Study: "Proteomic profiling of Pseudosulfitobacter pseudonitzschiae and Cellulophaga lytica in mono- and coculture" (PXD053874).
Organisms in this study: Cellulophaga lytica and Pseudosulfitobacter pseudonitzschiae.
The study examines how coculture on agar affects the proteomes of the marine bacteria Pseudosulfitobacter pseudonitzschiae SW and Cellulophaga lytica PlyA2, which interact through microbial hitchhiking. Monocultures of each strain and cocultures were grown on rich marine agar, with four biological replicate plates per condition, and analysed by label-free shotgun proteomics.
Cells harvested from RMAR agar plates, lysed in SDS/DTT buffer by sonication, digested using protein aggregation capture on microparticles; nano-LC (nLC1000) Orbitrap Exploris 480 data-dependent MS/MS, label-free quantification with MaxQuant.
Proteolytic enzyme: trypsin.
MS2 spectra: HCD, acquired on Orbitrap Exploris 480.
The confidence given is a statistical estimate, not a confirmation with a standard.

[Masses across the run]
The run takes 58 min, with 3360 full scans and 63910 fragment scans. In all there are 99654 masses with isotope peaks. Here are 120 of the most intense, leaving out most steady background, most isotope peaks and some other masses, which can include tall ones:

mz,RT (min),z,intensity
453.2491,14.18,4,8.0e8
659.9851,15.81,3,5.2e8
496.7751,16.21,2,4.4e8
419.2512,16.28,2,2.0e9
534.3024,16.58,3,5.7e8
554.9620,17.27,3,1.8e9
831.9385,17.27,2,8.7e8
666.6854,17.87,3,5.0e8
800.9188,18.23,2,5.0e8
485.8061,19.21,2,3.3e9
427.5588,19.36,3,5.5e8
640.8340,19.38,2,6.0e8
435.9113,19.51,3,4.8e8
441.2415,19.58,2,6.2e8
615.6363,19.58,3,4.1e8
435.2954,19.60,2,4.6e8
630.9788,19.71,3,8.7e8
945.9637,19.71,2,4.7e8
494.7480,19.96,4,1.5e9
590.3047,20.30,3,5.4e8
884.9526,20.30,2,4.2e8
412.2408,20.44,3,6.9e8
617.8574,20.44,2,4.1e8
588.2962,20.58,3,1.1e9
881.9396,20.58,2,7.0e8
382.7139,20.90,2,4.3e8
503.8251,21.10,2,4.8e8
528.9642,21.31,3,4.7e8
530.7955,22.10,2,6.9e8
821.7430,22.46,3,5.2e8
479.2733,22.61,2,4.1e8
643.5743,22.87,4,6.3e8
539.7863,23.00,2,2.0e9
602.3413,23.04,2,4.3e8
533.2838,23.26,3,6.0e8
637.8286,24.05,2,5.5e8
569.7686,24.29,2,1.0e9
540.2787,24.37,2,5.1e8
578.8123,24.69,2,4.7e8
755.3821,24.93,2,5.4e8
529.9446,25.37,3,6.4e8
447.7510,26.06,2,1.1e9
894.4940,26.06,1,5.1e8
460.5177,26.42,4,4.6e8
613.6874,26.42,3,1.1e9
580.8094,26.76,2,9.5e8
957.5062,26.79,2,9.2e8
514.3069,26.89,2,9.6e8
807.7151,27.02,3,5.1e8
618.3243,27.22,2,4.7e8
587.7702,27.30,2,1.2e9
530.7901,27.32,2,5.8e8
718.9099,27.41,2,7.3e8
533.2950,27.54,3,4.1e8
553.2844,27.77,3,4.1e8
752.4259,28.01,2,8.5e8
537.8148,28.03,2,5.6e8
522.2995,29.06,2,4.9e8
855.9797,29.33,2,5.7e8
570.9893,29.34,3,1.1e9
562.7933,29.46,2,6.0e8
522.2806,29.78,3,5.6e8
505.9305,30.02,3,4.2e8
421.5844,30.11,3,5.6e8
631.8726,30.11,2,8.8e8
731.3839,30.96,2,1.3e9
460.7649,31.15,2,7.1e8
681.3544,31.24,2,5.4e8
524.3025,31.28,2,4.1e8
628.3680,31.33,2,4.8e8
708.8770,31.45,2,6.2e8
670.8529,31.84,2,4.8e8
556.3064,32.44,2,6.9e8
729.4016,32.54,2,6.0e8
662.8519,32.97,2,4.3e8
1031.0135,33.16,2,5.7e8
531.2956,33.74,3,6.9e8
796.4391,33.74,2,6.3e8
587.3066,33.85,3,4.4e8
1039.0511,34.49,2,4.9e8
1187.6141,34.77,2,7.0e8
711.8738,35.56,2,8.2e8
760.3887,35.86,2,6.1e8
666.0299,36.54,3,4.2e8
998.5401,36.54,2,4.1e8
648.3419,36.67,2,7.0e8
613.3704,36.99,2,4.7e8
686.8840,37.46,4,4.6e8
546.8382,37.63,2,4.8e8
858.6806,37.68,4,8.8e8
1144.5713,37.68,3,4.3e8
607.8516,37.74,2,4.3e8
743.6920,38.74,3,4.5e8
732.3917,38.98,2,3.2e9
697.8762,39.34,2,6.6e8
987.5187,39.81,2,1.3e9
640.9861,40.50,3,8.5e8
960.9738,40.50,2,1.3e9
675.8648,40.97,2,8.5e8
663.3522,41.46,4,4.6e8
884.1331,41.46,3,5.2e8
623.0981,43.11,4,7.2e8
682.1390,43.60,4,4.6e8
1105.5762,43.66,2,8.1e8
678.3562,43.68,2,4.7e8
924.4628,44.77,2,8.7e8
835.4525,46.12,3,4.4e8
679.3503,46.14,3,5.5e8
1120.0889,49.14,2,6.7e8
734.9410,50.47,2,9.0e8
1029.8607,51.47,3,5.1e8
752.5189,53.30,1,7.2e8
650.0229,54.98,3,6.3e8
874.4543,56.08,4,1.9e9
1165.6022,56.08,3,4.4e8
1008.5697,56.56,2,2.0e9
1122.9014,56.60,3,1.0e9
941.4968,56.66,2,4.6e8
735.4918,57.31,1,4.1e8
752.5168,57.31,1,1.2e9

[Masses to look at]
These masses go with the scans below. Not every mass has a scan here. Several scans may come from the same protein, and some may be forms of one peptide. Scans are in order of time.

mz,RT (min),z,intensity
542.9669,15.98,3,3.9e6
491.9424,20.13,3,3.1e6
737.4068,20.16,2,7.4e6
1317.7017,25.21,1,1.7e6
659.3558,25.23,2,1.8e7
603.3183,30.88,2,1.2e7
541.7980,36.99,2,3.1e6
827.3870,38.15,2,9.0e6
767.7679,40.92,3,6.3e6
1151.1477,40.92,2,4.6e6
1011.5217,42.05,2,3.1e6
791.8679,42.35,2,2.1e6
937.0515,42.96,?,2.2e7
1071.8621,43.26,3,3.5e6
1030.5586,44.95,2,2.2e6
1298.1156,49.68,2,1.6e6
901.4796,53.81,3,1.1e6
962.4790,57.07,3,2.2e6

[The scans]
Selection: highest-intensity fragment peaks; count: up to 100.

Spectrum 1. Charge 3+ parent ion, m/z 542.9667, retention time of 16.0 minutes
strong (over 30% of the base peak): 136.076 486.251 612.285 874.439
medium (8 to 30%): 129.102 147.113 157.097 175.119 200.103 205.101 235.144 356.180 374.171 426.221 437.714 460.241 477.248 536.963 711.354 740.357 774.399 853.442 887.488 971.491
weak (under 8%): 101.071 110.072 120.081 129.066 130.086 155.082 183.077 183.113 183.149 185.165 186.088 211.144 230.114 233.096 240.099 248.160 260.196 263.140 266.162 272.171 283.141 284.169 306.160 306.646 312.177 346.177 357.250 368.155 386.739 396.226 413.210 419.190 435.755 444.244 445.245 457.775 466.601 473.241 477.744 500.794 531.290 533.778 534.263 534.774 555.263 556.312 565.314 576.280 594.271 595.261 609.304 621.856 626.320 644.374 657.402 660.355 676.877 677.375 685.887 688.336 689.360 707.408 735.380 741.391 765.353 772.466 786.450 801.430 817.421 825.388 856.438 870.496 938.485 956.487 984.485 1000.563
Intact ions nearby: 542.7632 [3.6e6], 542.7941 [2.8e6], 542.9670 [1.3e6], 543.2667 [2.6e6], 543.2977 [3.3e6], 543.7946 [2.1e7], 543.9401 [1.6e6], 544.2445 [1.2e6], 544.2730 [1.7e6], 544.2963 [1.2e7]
Assigned peaks: nothing assigned
Match: not identified

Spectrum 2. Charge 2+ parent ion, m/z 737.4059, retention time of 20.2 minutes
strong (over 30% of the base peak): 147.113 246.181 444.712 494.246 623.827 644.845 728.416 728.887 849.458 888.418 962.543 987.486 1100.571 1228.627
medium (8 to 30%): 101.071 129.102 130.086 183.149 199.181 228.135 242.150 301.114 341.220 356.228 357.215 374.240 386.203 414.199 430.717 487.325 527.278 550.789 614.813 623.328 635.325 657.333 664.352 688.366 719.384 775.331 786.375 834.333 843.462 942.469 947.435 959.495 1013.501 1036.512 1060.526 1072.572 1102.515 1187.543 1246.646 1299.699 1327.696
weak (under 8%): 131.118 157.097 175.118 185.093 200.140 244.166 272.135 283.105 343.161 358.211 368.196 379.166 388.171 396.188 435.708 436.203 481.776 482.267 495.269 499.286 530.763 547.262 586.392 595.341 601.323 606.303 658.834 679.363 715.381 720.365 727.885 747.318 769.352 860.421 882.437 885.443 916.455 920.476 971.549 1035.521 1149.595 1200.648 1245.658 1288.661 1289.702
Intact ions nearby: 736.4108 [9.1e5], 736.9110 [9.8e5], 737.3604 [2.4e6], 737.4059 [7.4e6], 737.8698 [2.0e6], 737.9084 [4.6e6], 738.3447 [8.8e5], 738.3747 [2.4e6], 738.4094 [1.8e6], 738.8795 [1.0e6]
Assigned peaks: 101.071 = immonium Q | 129.102 = y1-H2O | 130.086 = y1-NH3 | 147.113 = y1 | 200.140 = NL-CO internal | 228.135 = NL internal | 242.150 = IQ internal | 246.181 = y2 | 272.135 = b2 | 341.220 = VIQ internal | 356.228 = y3-H2O | 357.215 = y3-NH3 | 374.240 = y3 | 379.166 = b8-H2O²⁺ | 388.171 = b8²⁺ | 435.708 = b9-H2O²⁺ | 436.203 = b9-NH3²⁺ | 444.712 = b9²⁺ | 487.325 = y4 | 494.246 = b10²⁺ | 550.789 = b11²⁺ | 586.392 = y5 | 606.303 = b12-NH3²⁺ | 614.813 = b12²⁺ | 664.352 = b13²⁺ | 728.887 = precursor-NH3²⁺ | 775.331 = b8 | 860.421 = a9 | 888.418 = b9 | 959.495 = a10 | 987.486 = b10 | 1072.572 = a11 | 1100.571 = b11 | 1228.627 = b12 | 1299.699 = y13-H2O | 1327.696 = b13
Match: RDGSGTSNLVIQVK, almost certain
From: von Willebrand factor type A (Celly_2798, F0RB38)
Looks chimeric with: SADTEKDPTEILR/2 at m/z 737.87, with 175.118 = y1 | 747.318 = b7 | 843.462 = y7 | 971.549 = y8 | 1187.543 = b11

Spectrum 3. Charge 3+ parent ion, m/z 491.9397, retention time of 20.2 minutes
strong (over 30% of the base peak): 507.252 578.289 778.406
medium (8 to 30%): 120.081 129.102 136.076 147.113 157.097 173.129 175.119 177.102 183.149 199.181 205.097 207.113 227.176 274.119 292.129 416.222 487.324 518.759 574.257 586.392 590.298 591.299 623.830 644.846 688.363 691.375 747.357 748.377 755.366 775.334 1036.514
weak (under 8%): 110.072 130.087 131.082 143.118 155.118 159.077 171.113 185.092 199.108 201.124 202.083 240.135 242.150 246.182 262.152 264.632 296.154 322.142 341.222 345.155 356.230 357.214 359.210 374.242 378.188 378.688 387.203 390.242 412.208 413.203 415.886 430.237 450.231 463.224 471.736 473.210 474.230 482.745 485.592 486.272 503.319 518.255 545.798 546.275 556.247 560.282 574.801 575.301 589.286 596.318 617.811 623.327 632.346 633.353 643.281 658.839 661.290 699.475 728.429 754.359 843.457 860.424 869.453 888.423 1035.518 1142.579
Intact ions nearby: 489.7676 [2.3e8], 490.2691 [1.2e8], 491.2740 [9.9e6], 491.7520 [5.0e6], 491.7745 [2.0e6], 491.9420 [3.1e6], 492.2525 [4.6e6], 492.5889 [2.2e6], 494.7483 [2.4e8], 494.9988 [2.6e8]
The same neutral mass as scan 2, in a different charge state and at about the same time. The peaks in common include scan 2's b8, b9, y1, y2, y3, y4 and y5.
Assigned peaks: 129.102 = y1-H2O | 130.087 = y1-NH3 | 147.113 = y1 | 246.182 = y2 | 322.142 = b7-H2O²⁺ | 356.230 = y3-H2O | 357.214 = y3-NH3 | 374.242 = y3 | 473.210 = b5 | 487.324 = y4 | 556.247 = b6-H2O | 574.257 = b6 | 586.392 = y5 | 643.281 = b7-H2O | 661.290 = b7 | 699.475 = y6 | 775.334 = b8 | 860.424 = a9 | 888.423 = b9
Match: RDGSGTSNLVIQVK, almost certain
From: von Willebrand factor type A (Celly_2798, F0RB38)

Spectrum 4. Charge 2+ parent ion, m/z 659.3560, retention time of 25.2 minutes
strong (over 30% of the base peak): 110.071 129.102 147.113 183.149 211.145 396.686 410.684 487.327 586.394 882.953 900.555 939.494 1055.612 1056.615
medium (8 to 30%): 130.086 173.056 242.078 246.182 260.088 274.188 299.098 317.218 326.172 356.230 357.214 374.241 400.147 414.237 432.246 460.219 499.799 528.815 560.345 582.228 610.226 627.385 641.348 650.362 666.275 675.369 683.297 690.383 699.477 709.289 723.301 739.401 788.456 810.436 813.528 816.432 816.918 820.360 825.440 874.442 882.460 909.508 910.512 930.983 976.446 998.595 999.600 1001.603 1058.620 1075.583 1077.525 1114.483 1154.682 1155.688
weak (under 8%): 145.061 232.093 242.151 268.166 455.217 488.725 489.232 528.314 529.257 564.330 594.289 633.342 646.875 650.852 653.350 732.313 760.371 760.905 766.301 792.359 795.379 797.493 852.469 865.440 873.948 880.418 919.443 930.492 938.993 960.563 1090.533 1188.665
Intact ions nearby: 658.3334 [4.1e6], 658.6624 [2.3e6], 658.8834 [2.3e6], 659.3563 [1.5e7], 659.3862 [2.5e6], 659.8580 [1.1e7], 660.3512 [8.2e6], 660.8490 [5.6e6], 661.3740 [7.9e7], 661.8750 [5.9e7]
Compared with scan 2, this peptide measures about 156.10 Da lighter. Recurring here: that scan's y1, y2, y3, y4 and y5. Shifted by that mass: scan 2's b9 to 732.313 (b8 here).
Assigned peaks: 129.102 = y1-H2O | 130.086 = y1-NH3 | 145.061 = a2 | 147.113 = y1 | 173.056 = b2 | 232.093 = a3 | 242.078 = b3-H2O | 246.182 = y2 | 260.088 = b3 | 299.098 = b4-H2O | 356.230 = y3-H2O | 357.214 = y3-NH3 | 374.241 = y3 | 400.147 = b5-H2O | 414.237 = SNLV internal | 487.327 = y4 | 564.330 = y11-H2O²⁺ | 586.394 = y5 | 699.477 = y6 | 732.313 = b8 | 813.528 = y7 | 900.555 = y8 | 1001.603 = y9 | 1058.620 = y10
Match: DGSGTSNLVIQVK, almost certain
From: von Willebrand factor type A (Celly_2798, F0RB38)

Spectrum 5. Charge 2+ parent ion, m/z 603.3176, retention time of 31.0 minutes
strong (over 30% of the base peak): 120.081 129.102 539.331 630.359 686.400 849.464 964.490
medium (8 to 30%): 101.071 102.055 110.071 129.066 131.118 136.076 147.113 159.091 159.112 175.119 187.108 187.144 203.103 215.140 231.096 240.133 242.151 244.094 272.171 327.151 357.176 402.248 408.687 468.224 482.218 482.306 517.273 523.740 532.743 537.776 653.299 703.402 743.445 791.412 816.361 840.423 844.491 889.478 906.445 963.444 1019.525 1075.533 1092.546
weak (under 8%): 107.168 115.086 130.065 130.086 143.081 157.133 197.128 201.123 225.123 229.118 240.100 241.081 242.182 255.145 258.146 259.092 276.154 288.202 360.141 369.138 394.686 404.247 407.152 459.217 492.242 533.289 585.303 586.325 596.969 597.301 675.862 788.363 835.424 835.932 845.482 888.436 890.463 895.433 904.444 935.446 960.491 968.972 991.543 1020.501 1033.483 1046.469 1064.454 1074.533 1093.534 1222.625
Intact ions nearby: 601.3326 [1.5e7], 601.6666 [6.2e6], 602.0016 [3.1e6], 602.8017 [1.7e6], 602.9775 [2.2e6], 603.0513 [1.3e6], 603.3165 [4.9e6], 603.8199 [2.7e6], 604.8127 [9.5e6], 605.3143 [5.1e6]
Assigned peaks: 102.055 = immonium E | 129.102 = y1-H2O | 130.086 = y1-NH3 | 147.113 = y1 | 159.112 = a2 | 187.108 = b2 | 791.412 = y7 | 888.436 = y8-H2O | 906.445 = y8 | 1019.525 = y9
Match: SVLDSSLDELK, more likely than not
From: von Willebrand factor type A (Celly_2798, F0RB38), if the peptide is right

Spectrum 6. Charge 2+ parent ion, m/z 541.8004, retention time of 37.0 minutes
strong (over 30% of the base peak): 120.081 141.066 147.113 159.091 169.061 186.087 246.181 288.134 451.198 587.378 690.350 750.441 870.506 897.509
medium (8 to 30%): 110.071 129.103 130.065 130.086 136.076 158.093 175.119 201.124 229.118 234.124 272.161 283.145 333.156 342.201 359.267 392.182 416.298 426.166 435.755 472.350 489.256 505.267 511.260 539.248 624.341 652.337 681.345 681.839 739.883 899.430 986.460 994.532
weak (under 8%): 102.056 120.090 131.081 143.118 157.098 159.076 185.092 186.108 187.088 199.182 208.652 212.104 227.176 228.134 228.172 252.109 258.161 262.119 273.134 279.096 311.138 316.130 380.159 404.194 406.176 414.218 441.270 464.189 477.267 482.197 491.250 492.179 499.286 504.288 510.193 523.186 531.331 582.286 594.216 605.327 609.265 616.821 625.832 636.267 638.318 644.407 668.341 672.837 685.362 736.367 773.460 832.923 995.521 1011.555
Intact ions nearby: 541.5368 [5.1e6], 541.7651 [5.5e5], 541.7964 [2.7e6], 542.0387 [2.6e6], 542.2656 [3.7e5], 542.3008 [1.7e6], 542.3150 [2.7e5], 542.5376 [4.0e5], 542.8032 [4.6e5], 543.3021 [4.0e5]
Assigned peaks: nothing assigned
Match: unidentified

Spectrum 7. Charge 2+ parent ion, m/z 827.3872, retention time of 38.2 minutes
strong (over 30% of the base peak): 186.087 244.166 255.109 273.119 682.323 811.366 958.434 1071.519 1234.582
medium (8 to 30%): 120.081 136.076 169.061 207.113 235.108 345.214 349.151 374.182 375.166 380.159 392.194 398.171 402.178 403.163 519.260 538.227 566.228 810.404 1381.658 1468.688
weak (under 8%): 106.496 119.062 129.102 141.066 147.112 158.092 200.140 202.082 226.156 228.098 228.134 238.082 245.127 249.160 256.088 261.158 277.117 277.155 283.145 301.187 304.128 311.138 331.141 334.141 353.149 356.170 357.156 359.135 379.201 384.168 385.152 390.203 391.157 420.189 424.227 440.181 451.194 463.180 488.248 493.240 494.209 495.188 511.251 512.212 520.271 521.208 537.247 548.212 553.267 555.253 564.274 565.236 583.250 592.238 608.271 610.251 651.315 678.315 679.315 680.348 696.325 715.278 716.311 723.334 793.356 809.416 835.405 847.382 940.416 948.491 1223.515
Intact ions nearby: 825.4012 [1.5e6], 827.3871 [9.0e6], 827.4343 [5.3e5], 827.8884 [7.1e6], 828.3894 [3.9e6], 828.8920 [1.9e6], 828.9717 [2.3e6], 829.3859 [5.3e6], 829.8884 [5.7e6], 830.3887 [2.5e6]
Assigned peaks: 120.081 = immonium F | 129.102 = y1-H2O | 136.076 = immonium Y | 147.112 = y1 | 158.092 = a2 | 169.061 = b2-NH3 | 186.087 = b2 | 202.082 = NS internal | 207.113 = SF-CO internal | 226.156 = y2-H2O | 235.108 = SF internal | 244.166 = y2 | 245.127 = a3 | 249.160 = YL-CO internal | 255.109 = b3-H2O | 261.158 = LF internal | 273.119 = b3 | 277.117 = FE internal | 277.155 = YL internal | 283.145 = FY-CO internal | 311.138 = FY internal | 331.141 = NSF-H2O internal | 345.214 = y3 | 349.151 = NSF internal | 380.159 = SFY-H2O internal | 390.203 = LFE internal | 392.194 = a4 | 398.171 = SFY internal | 402.178 = b4-H2O | 403.163 = b4-NH3 | 420.189 = b4 | 440.181 = FEY internal | 512.212 = NSFY internal | 519.260 = y4 | 553.267 = YLFE internal | 555.253 = a5 | 565.236 = b5-H2O | 566.228 = b5-NH3 | 583.250 = b5 | 679.315 = b6-NH3 | 682.323 = y5 | 793.356 = y6-H2O | 811.366 = y6 | 940.416 = y7-H2O | 958.434 = y7 | 1071.519 = y8 | 1234.582 = y9 | 1381.658 = y10 | 1468.688 = y11
Match: ANSFYLFEYC[+71.0371]TPK, highly likely
From: von Willebrand factor type A (Celly_2798, F0RB38)

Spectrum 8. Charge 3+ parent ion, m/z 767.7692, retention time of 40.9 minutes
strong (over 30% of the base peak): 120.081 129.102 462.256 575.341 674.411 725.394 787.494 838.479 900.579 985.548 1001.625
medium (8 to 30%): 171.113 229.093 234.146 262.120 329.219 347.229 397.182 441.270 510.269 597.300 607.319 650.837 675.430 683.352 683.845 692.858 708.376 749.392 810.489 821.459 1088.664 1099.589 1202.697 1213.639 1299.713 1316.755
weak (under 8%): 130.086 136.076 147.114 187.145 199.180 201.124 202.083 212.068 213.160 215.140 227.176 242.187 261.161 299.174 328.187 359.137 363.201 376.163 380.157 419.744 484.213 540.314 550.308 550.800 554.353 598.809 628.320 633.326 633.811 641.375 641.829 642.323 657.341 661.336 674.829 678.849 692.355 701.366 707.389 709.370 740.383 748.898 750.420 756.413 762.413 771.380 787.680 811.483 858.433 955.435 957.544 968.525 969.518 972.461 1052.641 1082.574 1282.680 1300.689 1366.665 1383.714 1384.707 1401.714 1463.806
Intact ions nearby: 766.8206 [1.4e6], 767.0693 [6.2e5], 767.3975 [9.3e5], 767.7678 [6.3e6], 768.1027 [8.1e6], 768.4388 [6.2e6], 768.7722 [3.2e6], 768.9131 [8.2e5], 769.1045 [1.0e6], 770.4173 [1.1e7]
Assigned peaks: 120.081 = immonium F | 129.102 = y1-H2O | 130.086 = y1-NH3 | 147.114 = y1 | 187.145 = TL-CO internal | 199.180 = LL-CO internal | 201.124 = IS internal | 202.083 = NS internal | 213.160 = LV internal | 215.140 = TL internal | 227.176 = LL internal | 229.093 = NN internal | 234.146 = y2 | 242.187 = b2 | 261.161 = IF internal | 262.120 = FN internal | 299.174 = b6²⁺ | 328.187 = VLD internal | 329.219 = b3 | 347.229 = y3 | 363.201 = b7²⁺ | 376.163 = FNN internal | 397.182 = PNGQ internal | 419.744 = b8²⁺ | 441.270 = LVLD internal | 462.256 = y4 | 510.269 = PNGQI internal | 540.314 = b5 | 575.341 = y5 | 598.809 = b11-NH3²⁺ | 607.319 = b11²⁺ | 641.829 = b12-H2O²⁺ | 642.323 = b12-NH3²⁺ | 650.837 = b12²⁺ | 657.341 = PNGQIF internal | 674.411 = y6 | 692.355 = b13-H2O²⁺ | 692.858 = b13-H2O²⁺ 13C | 701.366 = b13²⁺ | 707.389 = b7-H2O | 708.376 = b7-NH3 | 725.394 = b7 | 748.898 = b14-H2O²⁺ | 749.392 = b14-NH3²⁺ | 787.494 = y7 | 810.489 = a8 | 821.459 = b8-NH3 | 838.479 = b8 | 900.579 = y8 | 968.525 = b9-NH3 | 969.518 = b18-NH3²⁺ | 985.548 = b9 | 1001.625 = y9 | 1082.574 = b10-NH3 | 1088.664 = y10 | 1099.589 = b10 | 1202.697 = y11 | 1213.639 = b11 | 1299.713 = y12-NH3 | 1316.755 = y12 | 1383.714 = b13-H2O | 1384.707 = b13-H2O 13C | 1401.714 = b13 | 1463.806 = y13
Match: KISPNGQIFNNSTLLVLDLSK, almost certain
From: von Willebrand factor type A (Celly_2798, F0RB38)

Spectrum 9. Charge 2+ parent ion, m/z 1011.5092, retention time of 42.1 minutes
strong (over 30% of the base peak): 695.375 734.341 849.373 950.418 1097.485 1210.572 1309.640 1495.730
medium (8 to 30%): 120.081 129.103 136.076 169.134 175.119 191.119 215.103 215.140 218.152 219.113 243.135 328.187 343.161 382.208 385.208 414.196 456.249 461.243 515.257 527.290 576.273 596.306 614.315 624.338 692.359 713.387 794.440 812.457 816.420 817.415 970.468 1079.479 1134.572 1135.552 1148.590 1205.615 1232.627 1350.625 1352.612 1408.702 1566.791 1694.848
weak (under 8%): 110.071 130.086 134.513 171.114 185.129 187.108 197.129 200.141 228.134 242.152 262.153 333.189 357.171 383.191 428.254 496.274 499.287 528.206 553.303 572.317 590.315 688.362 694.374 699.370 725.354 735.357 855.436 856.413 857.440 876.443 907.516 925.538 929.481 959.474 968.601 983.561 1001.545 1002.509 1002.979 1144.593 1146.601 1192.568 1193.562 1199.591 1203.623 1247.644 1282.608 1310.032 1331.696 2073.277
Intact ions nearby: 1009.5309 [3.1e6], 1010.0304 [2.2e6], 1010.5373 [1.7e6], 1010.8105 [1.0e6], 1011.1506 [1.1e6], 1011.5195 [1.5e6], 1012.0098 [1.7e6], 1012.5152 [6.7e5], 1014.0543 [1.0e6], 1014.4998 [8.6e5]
Assigned peaks: 120.081 = immonium F | 171.114 = IG internal | 175.119 = y1 | 187.108 = a2 | 215.103 = b2 | 242.152 = IGA internal | 262.153 = y2 | 328.187 = b3 | 333.189 = y3 | 385.208 = b4 | 428.254 = a5 | 456.249 = b5 | 461.243 = y4 | 499.287 = a6 | 527.290 = b6 | 576.273 = y5 | 596.306 = b7-H2O | 614.315 = b7 | 695.375 = b8-H2O | 713.387 = b8 | 734.341 = y7 | 794.440 = b9-H2O | 812.457 = b9 | 849.373 = y8 | 907.516 = b10-H2O | 925.538 = b10 | 950.418 = y9 | 1002.509 = precursor-H2O²⁺ | 1002.979 = precursor-NH3²⁺ | 1079.479 = y10-H2O | 1097.485 = y10 | 1192.568 = y11-H2O | 1193.562 = y11-NH3 | 1210.572 = y11 | 1309.640 = y12 | 1408.702 = y13 | 1495.730 = y14 | 1566.791 = y15 | 1694.848 = y17
Match: DVIGAASVVLFTDGTDQASR, almost certain
From: von Willebrand factor type A (Celly_2798, F0RB38)

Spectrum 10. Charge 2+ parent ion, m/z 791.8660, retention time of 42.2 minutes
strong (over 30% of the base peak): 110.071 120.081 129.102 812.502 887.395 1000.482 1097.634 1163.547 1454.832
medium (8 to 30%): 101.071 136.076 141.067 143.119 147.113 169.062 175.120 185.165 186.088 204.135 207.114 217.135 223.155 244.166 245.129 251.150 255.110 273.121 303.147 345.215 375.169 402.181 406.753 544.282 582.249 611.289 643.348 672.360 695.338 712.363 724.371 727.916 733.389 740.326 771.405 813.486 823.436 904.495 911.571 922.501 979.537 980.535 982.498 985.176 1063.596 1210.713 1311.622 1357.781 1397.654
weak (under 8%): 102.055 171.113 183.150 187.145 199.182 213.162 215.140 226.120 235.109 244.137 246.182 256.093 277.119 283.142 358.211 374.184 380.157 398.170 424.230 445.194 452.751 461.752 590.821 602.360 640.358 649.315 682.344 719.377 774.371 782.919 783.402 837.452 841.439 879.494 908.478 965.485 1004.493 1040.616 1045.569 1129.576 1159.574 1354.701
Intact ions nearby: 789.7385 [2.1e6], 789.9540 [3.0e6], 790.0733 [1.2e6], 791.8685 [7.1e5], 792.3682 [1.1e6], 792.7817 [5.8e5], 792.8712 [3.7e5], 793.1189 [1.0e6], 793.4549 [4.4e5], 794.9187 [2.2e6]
Relative to scan 7, the neutral mass is about 71.04 Da lighter. Recurring here: scan 7's b2, b3, y1, y2 and y3. Moved by the same mass: scan 7's y5 to 611.289, y6 to 740.326, y7 to 887.395, y8 to 1000.482, y9 to 1163.547.
Assigned peaks: 102.055 = immonium E | 120.081 = immonium F | 129.102 = y1-H2O | 136.076 = immonium Y | 147.113 = y1 | 169.062 = b2-NH3 | 186.088 = b2 | 244.166 = y2 | 255.110 = b3-H2O | 256.093 = b3-NH3 | 273.121 = b3 | 345.215 = y3 | 398.170 = SFY internal | 402.181 = b4-H2O | 611.289 = y5 | 740.326 = y6 | 887.395 = y7 | 1000.482 = y8 | 1163.547 = y9 | 1397.654 = y11
Match: ANSFYLFEYCTPK, highly likely
From: von Willebrand factor type A (Celly_2798, F0RB38)

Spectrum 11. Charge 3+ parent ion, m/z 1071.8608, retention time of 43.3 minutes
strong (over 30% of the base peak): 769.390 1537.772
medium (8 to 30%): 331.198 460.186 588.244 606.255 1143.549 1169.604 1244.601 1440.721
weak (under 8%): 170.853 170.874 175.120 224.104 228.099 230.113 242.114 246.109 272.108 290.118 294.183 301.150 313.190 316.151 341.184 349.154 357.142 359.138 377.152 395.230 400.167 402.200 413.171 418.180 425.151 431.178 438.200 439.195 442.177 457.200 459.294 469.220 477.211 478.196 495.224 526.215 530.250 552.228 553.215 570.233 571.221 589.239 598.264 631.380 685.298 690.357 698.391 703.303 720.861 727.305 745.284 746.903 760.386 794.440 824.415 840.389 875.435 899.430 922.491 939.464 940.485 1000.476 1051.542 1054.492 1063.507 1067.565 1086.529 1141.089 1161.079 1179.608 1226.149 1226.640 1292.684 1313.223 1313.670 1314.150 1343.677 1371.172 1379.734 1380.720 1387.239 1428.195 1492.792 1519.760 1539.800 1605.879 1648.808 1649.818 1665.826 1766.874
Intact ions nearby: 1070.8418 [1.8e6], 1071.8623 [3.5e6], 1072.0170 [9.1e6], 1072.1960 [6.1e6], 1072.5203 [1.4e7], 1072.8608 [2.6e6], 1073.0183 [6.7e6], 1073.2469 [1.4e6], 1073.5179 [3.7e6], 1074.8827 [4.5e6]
Assigned peaks: 242.114 = b3-H2O | 313.190 = y3-H2O | 331.198 = y3 | 341.184 = b4-H2O | 459.294 = y4 | 589.239 = b6 | 631.380 = y6 | 690.357 = y12²⁺ | 745.284 = b7-H2O | 746.903 = y13²⁺ | 794.440 = y7 | 922.491 = y8 | 1051.542 = y9 | 1067.565 = y19²⁺ | 1141.089 = y20²⁺ | 1161.079 = y21-NH3²⁺ | 1169.604 = y21²⁺ | 1179.608 = y10 | 1226.149 = y22²⁺ | 1226.640 = y22²⁺ 13C | 1292.684 = y11 | 1379.734 = y12 | 1428.195 = y25²⁺ | 1492.792 = y13 | 1519.760 = y27-NH3²⁺ | 1605.879 = y14
Match: GTTVDDC[+71.0371]LGFGENDLILSIQEQYTAKPSK, highly likely
From: von Willebrand factor type A (Celly_2798, F0RB38)
Looks chimeric with: STGMTQPPVTGFVLEEMYR/2 at m/z 1072.01, with 175.120 = y1 | 246.109 = b3 | 377.152 = b4 | 469.220 = y3 | 478.196 = b5 | 598.264 = y4 | 606.255 = b6 | 703.303 = b7 | 727.305 = y5 | 840.389 = y6 | 899.430 = b9 | 939.464 = y7 | 1000.476 = b10 | 1086.529 = y8 | 1143.549 = y9 | 1244.601 = y10 | 1440.721 = y12 | 1537.772 = y13 | 1665.826 = y14 | 1766.874 = y15

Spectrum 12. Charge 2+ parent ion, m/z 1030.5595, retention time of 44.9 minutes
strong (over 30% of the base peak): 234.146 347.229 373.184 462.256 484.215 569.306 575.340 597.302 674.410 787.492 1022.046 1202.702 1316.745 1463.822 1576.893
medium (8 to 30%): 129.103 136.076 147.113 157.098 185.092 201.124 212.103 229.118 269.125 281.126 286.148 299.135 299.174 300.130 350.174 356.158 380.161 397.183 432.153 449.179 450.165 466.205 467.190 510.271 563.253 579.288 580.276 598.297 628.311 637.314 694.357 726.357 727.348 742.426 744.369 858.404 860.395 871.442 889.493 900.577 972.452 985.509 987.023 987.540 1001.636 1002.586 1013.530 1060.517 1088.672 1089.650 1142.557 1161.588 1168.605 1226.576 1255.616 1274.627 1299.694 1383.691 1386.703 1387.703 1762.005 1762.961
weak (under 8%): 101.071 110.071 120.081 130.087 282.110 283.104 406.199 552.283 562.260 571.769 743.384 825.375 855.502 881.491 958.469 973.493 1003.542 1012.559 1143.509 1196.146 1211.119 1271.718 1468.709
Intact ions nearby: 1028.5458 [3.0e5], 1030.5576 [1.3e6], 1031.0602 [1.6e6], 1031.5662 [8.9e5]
Compared with scan 8, this peptide measures about 241.18 Da lighter. Recurring here: that scan's y5, y6, y7, y8, y9, y11, y12 and y13. Moved by the same mass: scan 8's b5 to 299.135 (b3 here), b7 to 484.215 (b5 here), b8 to 597.302 (b6 here), b9 to 744.369 (b7 here), b10 to 858.404 (b8 here).
Assigned peaks: 101.071 = immonium Q | 120.081 = immonium F | 129.103 = y1-H2O | 130.087 = y1-NH3 | 147.113 = y1 | 157.098 = a2 | 185.092 = b2 | 201.124 = LS internal | 212.103 = PN internal | 229.118 = LD internal | 234.146 = y2 | 269.125 = PNG internal | 281.126 = b3-H2O | 282.110 = b3-NH3 | 299.135 = b3 | 299.174 = GQI internal | 300.130 = NGQ internal | 347.229 = y3 | 356.158 = b4 | 397.183 = PNGQ internal | 462.256 = y4 | 466.205 = b5-H2O | 467.190 = b5-NH3 | 484.215 = b5 | 510.271 = PNGQI internal | 569.306 = a6 | 575.340 = y5 | 579.288 = b6-H2O | 580.276 = b6-NH3 | 597.302 = b6 | 674.410 = y6 | 726.357 = b7-H2O | 727.348 = b7-NH3 | 744.369 = b7 | 787.492 = y7 | 858.404 = b8 | 881.491 = y16²⁺ | 900.577 = y8 | 972.452 = b9 | 1001.636 = y9 | 1022.046 = precursor-NH3²⁺ | 1143.509 = b11-NH3 | 1202.702 = y11 | 1255.616 = b12-H2O | 1316.745 = y12 | 1386.703 = b13 | 1387.703 = b13 13C | 1463.822 = y13 | 1576.893 = y14
Match: SPNGQIFNNSTLLVLDLSK, almost certain
From: von Willebrand factor type A (Celly_2798, F0RB38)

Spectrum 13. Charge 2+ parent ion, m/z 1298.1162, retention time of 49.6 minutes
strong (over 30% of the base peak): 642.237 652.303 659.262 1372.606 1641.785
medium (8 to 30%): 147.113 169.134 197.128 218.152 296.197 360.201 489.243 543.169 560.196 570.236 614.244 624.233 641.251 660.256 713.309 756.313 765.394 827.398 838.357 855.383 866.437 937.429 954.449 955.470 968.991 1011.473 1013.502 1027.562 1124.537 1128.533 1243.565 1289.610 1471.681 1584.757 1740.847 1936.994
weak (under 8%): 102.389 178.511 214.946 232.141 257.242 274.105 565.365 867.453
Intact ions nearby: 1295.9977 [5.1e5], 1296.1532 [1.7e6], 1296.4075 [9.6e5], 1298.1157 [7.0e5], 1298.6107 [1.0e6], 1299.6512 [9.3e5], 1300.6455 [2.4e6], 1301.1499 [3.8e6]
Assigned peaks: 169.134 = PV-CO internal | 197.128 = PV internal | 232.141 = y2 | 274.105 = SDA internal | 296.197 = PVV internal | 360.201 = y3 | 489.243 = y4 | 641.251 = b7-H2O | 642.237 = b7-NH3 | 652.303 = y5 | 659.262 = b7 | 756.313 = b8 | 765.394 = y6 | 838.357 = b9-NH3 | 855.383 = b9 | 866.437 = y7 | 937.429 = b10-NH3 | 954.449 = b10 | 968.991 = y17²⁺ | 1011.473 = b11 | 1013.502 = y8 | 1124.537 = b12 | 1128.533 = y9 | 1243.565 = y10 | 1289.610 = precursor-NH3²⁺ | 1372.606 = y11 | 1471.681 = y12 | 1584.757 = y13 | 1641.785 = y14 | 1740.847 = y15 | 1936.994 = y17
Match: VSDADGNPVVGLVEDDFTIYEQGR, almost certain
From: von Willebrand factor type A (Celly_2798, F0RB38)

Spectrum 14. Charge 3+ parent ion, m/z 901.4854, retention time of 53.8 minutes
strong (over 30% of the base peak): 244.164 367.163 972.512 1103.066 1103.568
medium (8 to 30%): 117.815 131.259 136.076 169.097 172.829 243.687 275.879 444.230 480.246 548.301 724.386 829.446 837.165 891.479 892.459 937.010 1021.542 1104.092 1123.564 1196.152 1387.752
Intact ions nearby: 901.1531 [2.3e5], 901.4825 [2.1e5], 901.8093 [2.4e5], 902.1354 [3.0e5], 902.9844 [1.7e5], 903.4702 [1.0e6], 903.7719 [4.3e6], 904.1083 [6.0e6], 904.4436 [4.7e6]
Assigned peaks: nothing assigned
Match: unknown

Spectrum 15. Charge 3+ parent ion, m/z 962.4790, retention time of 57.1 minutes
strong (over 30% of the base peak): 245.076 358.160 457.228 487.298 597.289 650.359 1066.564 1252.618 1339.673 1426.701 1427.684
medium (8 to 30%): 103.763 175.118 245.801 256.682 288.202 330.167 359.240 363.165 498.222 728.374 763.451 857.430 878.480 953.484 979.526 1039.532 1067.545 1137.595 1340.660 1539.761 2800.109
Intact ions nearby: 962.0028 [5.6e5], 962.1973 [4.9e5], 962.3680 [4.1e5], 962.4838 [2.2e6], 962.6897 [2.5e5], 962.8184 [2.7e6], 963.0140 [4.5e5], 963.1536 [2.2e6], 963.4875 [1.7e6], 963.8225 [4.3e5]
Assigned peaks: 175.118 = y1 | 245.076 = b2 | 288.202 = y2 | 330.167 = a3 | 358.160 = b3 | 359.240 = y3 | 363.165 = YGAA internal | 457.228 = b4 | 487.298 = y5 | 597.289 = b6-H2O | 650.359 = y6 | 728.374 = b7 | 763.451 = y7 | 857.430 = b8 | 878.480 = y8 | 979.526 = y9 | 1039.532 = b10-H2O | 1066.564 = y10 | 1137.595 = y11 | 1252.618 = y12 | 1339.673 = y13 | 1426.701 = y14 | 1539.761 = y15
Match: DELVSAIESITSTISSDASTDLYGAAIR, almost certain
From: von Willebrand factor type A (Celly_2798, F0RB38)

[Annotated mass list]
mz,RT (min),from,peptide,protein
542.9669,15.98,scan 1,unassigned,-
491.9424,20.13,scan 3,RDGSGTSNLVIQVK,von Willebrand factor type A (F0RB38)
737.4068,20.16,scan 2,RDGSGTSNLVIQVK,von Willebrand factor type A (F0RB38)
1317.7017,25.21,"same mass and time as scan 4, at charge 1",DGSGTSNLVIQVK,von Willebrand factor type A (F0RB38)
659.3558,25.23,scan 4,DGSGTSNLVIQVK,von Willebrand factor type A (F0RB38)
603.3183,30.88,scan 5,SVLDSSLDELK (uncertain),"von Willebrand factor type A (F0RB38), if the peptide is right"
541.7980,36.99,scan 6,unassigned,-
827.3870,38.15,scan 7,ANSFYLFEYC[+71.0371]TPK,von Willebrand factor type A (F0RB38)
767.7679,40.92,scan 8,KISPNGQIFNNSTLLVLDLSK,von Willebrand factor type A (F0RB38)
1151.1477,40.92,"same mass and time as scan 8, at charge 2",KISPNGQIFNNSTLLVLDLSK,von Willebrand factor type A (F0RB38)
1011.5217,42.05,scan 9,DVIGAASVVLFTDGTDQASR,von Willebrand factor type A (F0RB38)
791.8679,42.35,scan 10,ANSFYLFEYCTPK,von Willebrand factor type A (F0RB38)
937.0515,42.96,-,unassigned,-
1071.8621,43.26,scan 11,GTTVDDC[+71.0371]LGFGENDLILSIQEQYTAKPSK,von Willebrand factor type A (F0RB38)
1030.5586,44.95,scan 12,SPNGQIFNNSTLLVLDLSK,von Willebrand factor type A (F0RB38)
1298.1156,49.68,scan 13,VSDADGNPVVGLVEDDFTIYEQGR,von Willebrand factor type A (F0RB38)
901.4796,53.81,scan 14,unassigned,-
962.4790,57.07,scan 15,DELVSAIESITSTISSDASTDLYGAAIR,von Willebrand factor type A (F0RB38)

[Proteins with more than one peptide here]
- Scans 2, 3, 4, 7, 8, 9, 10, 11, 12, 13 and 15: 9 peptides of von Willebrand factor type A (Celly_2798, F0RB38). These scans cover residues 40-68, 75-98, 114-134, 190-217, 233-252 and 317-343 of its 366 residues. Scan 5 may belong here too.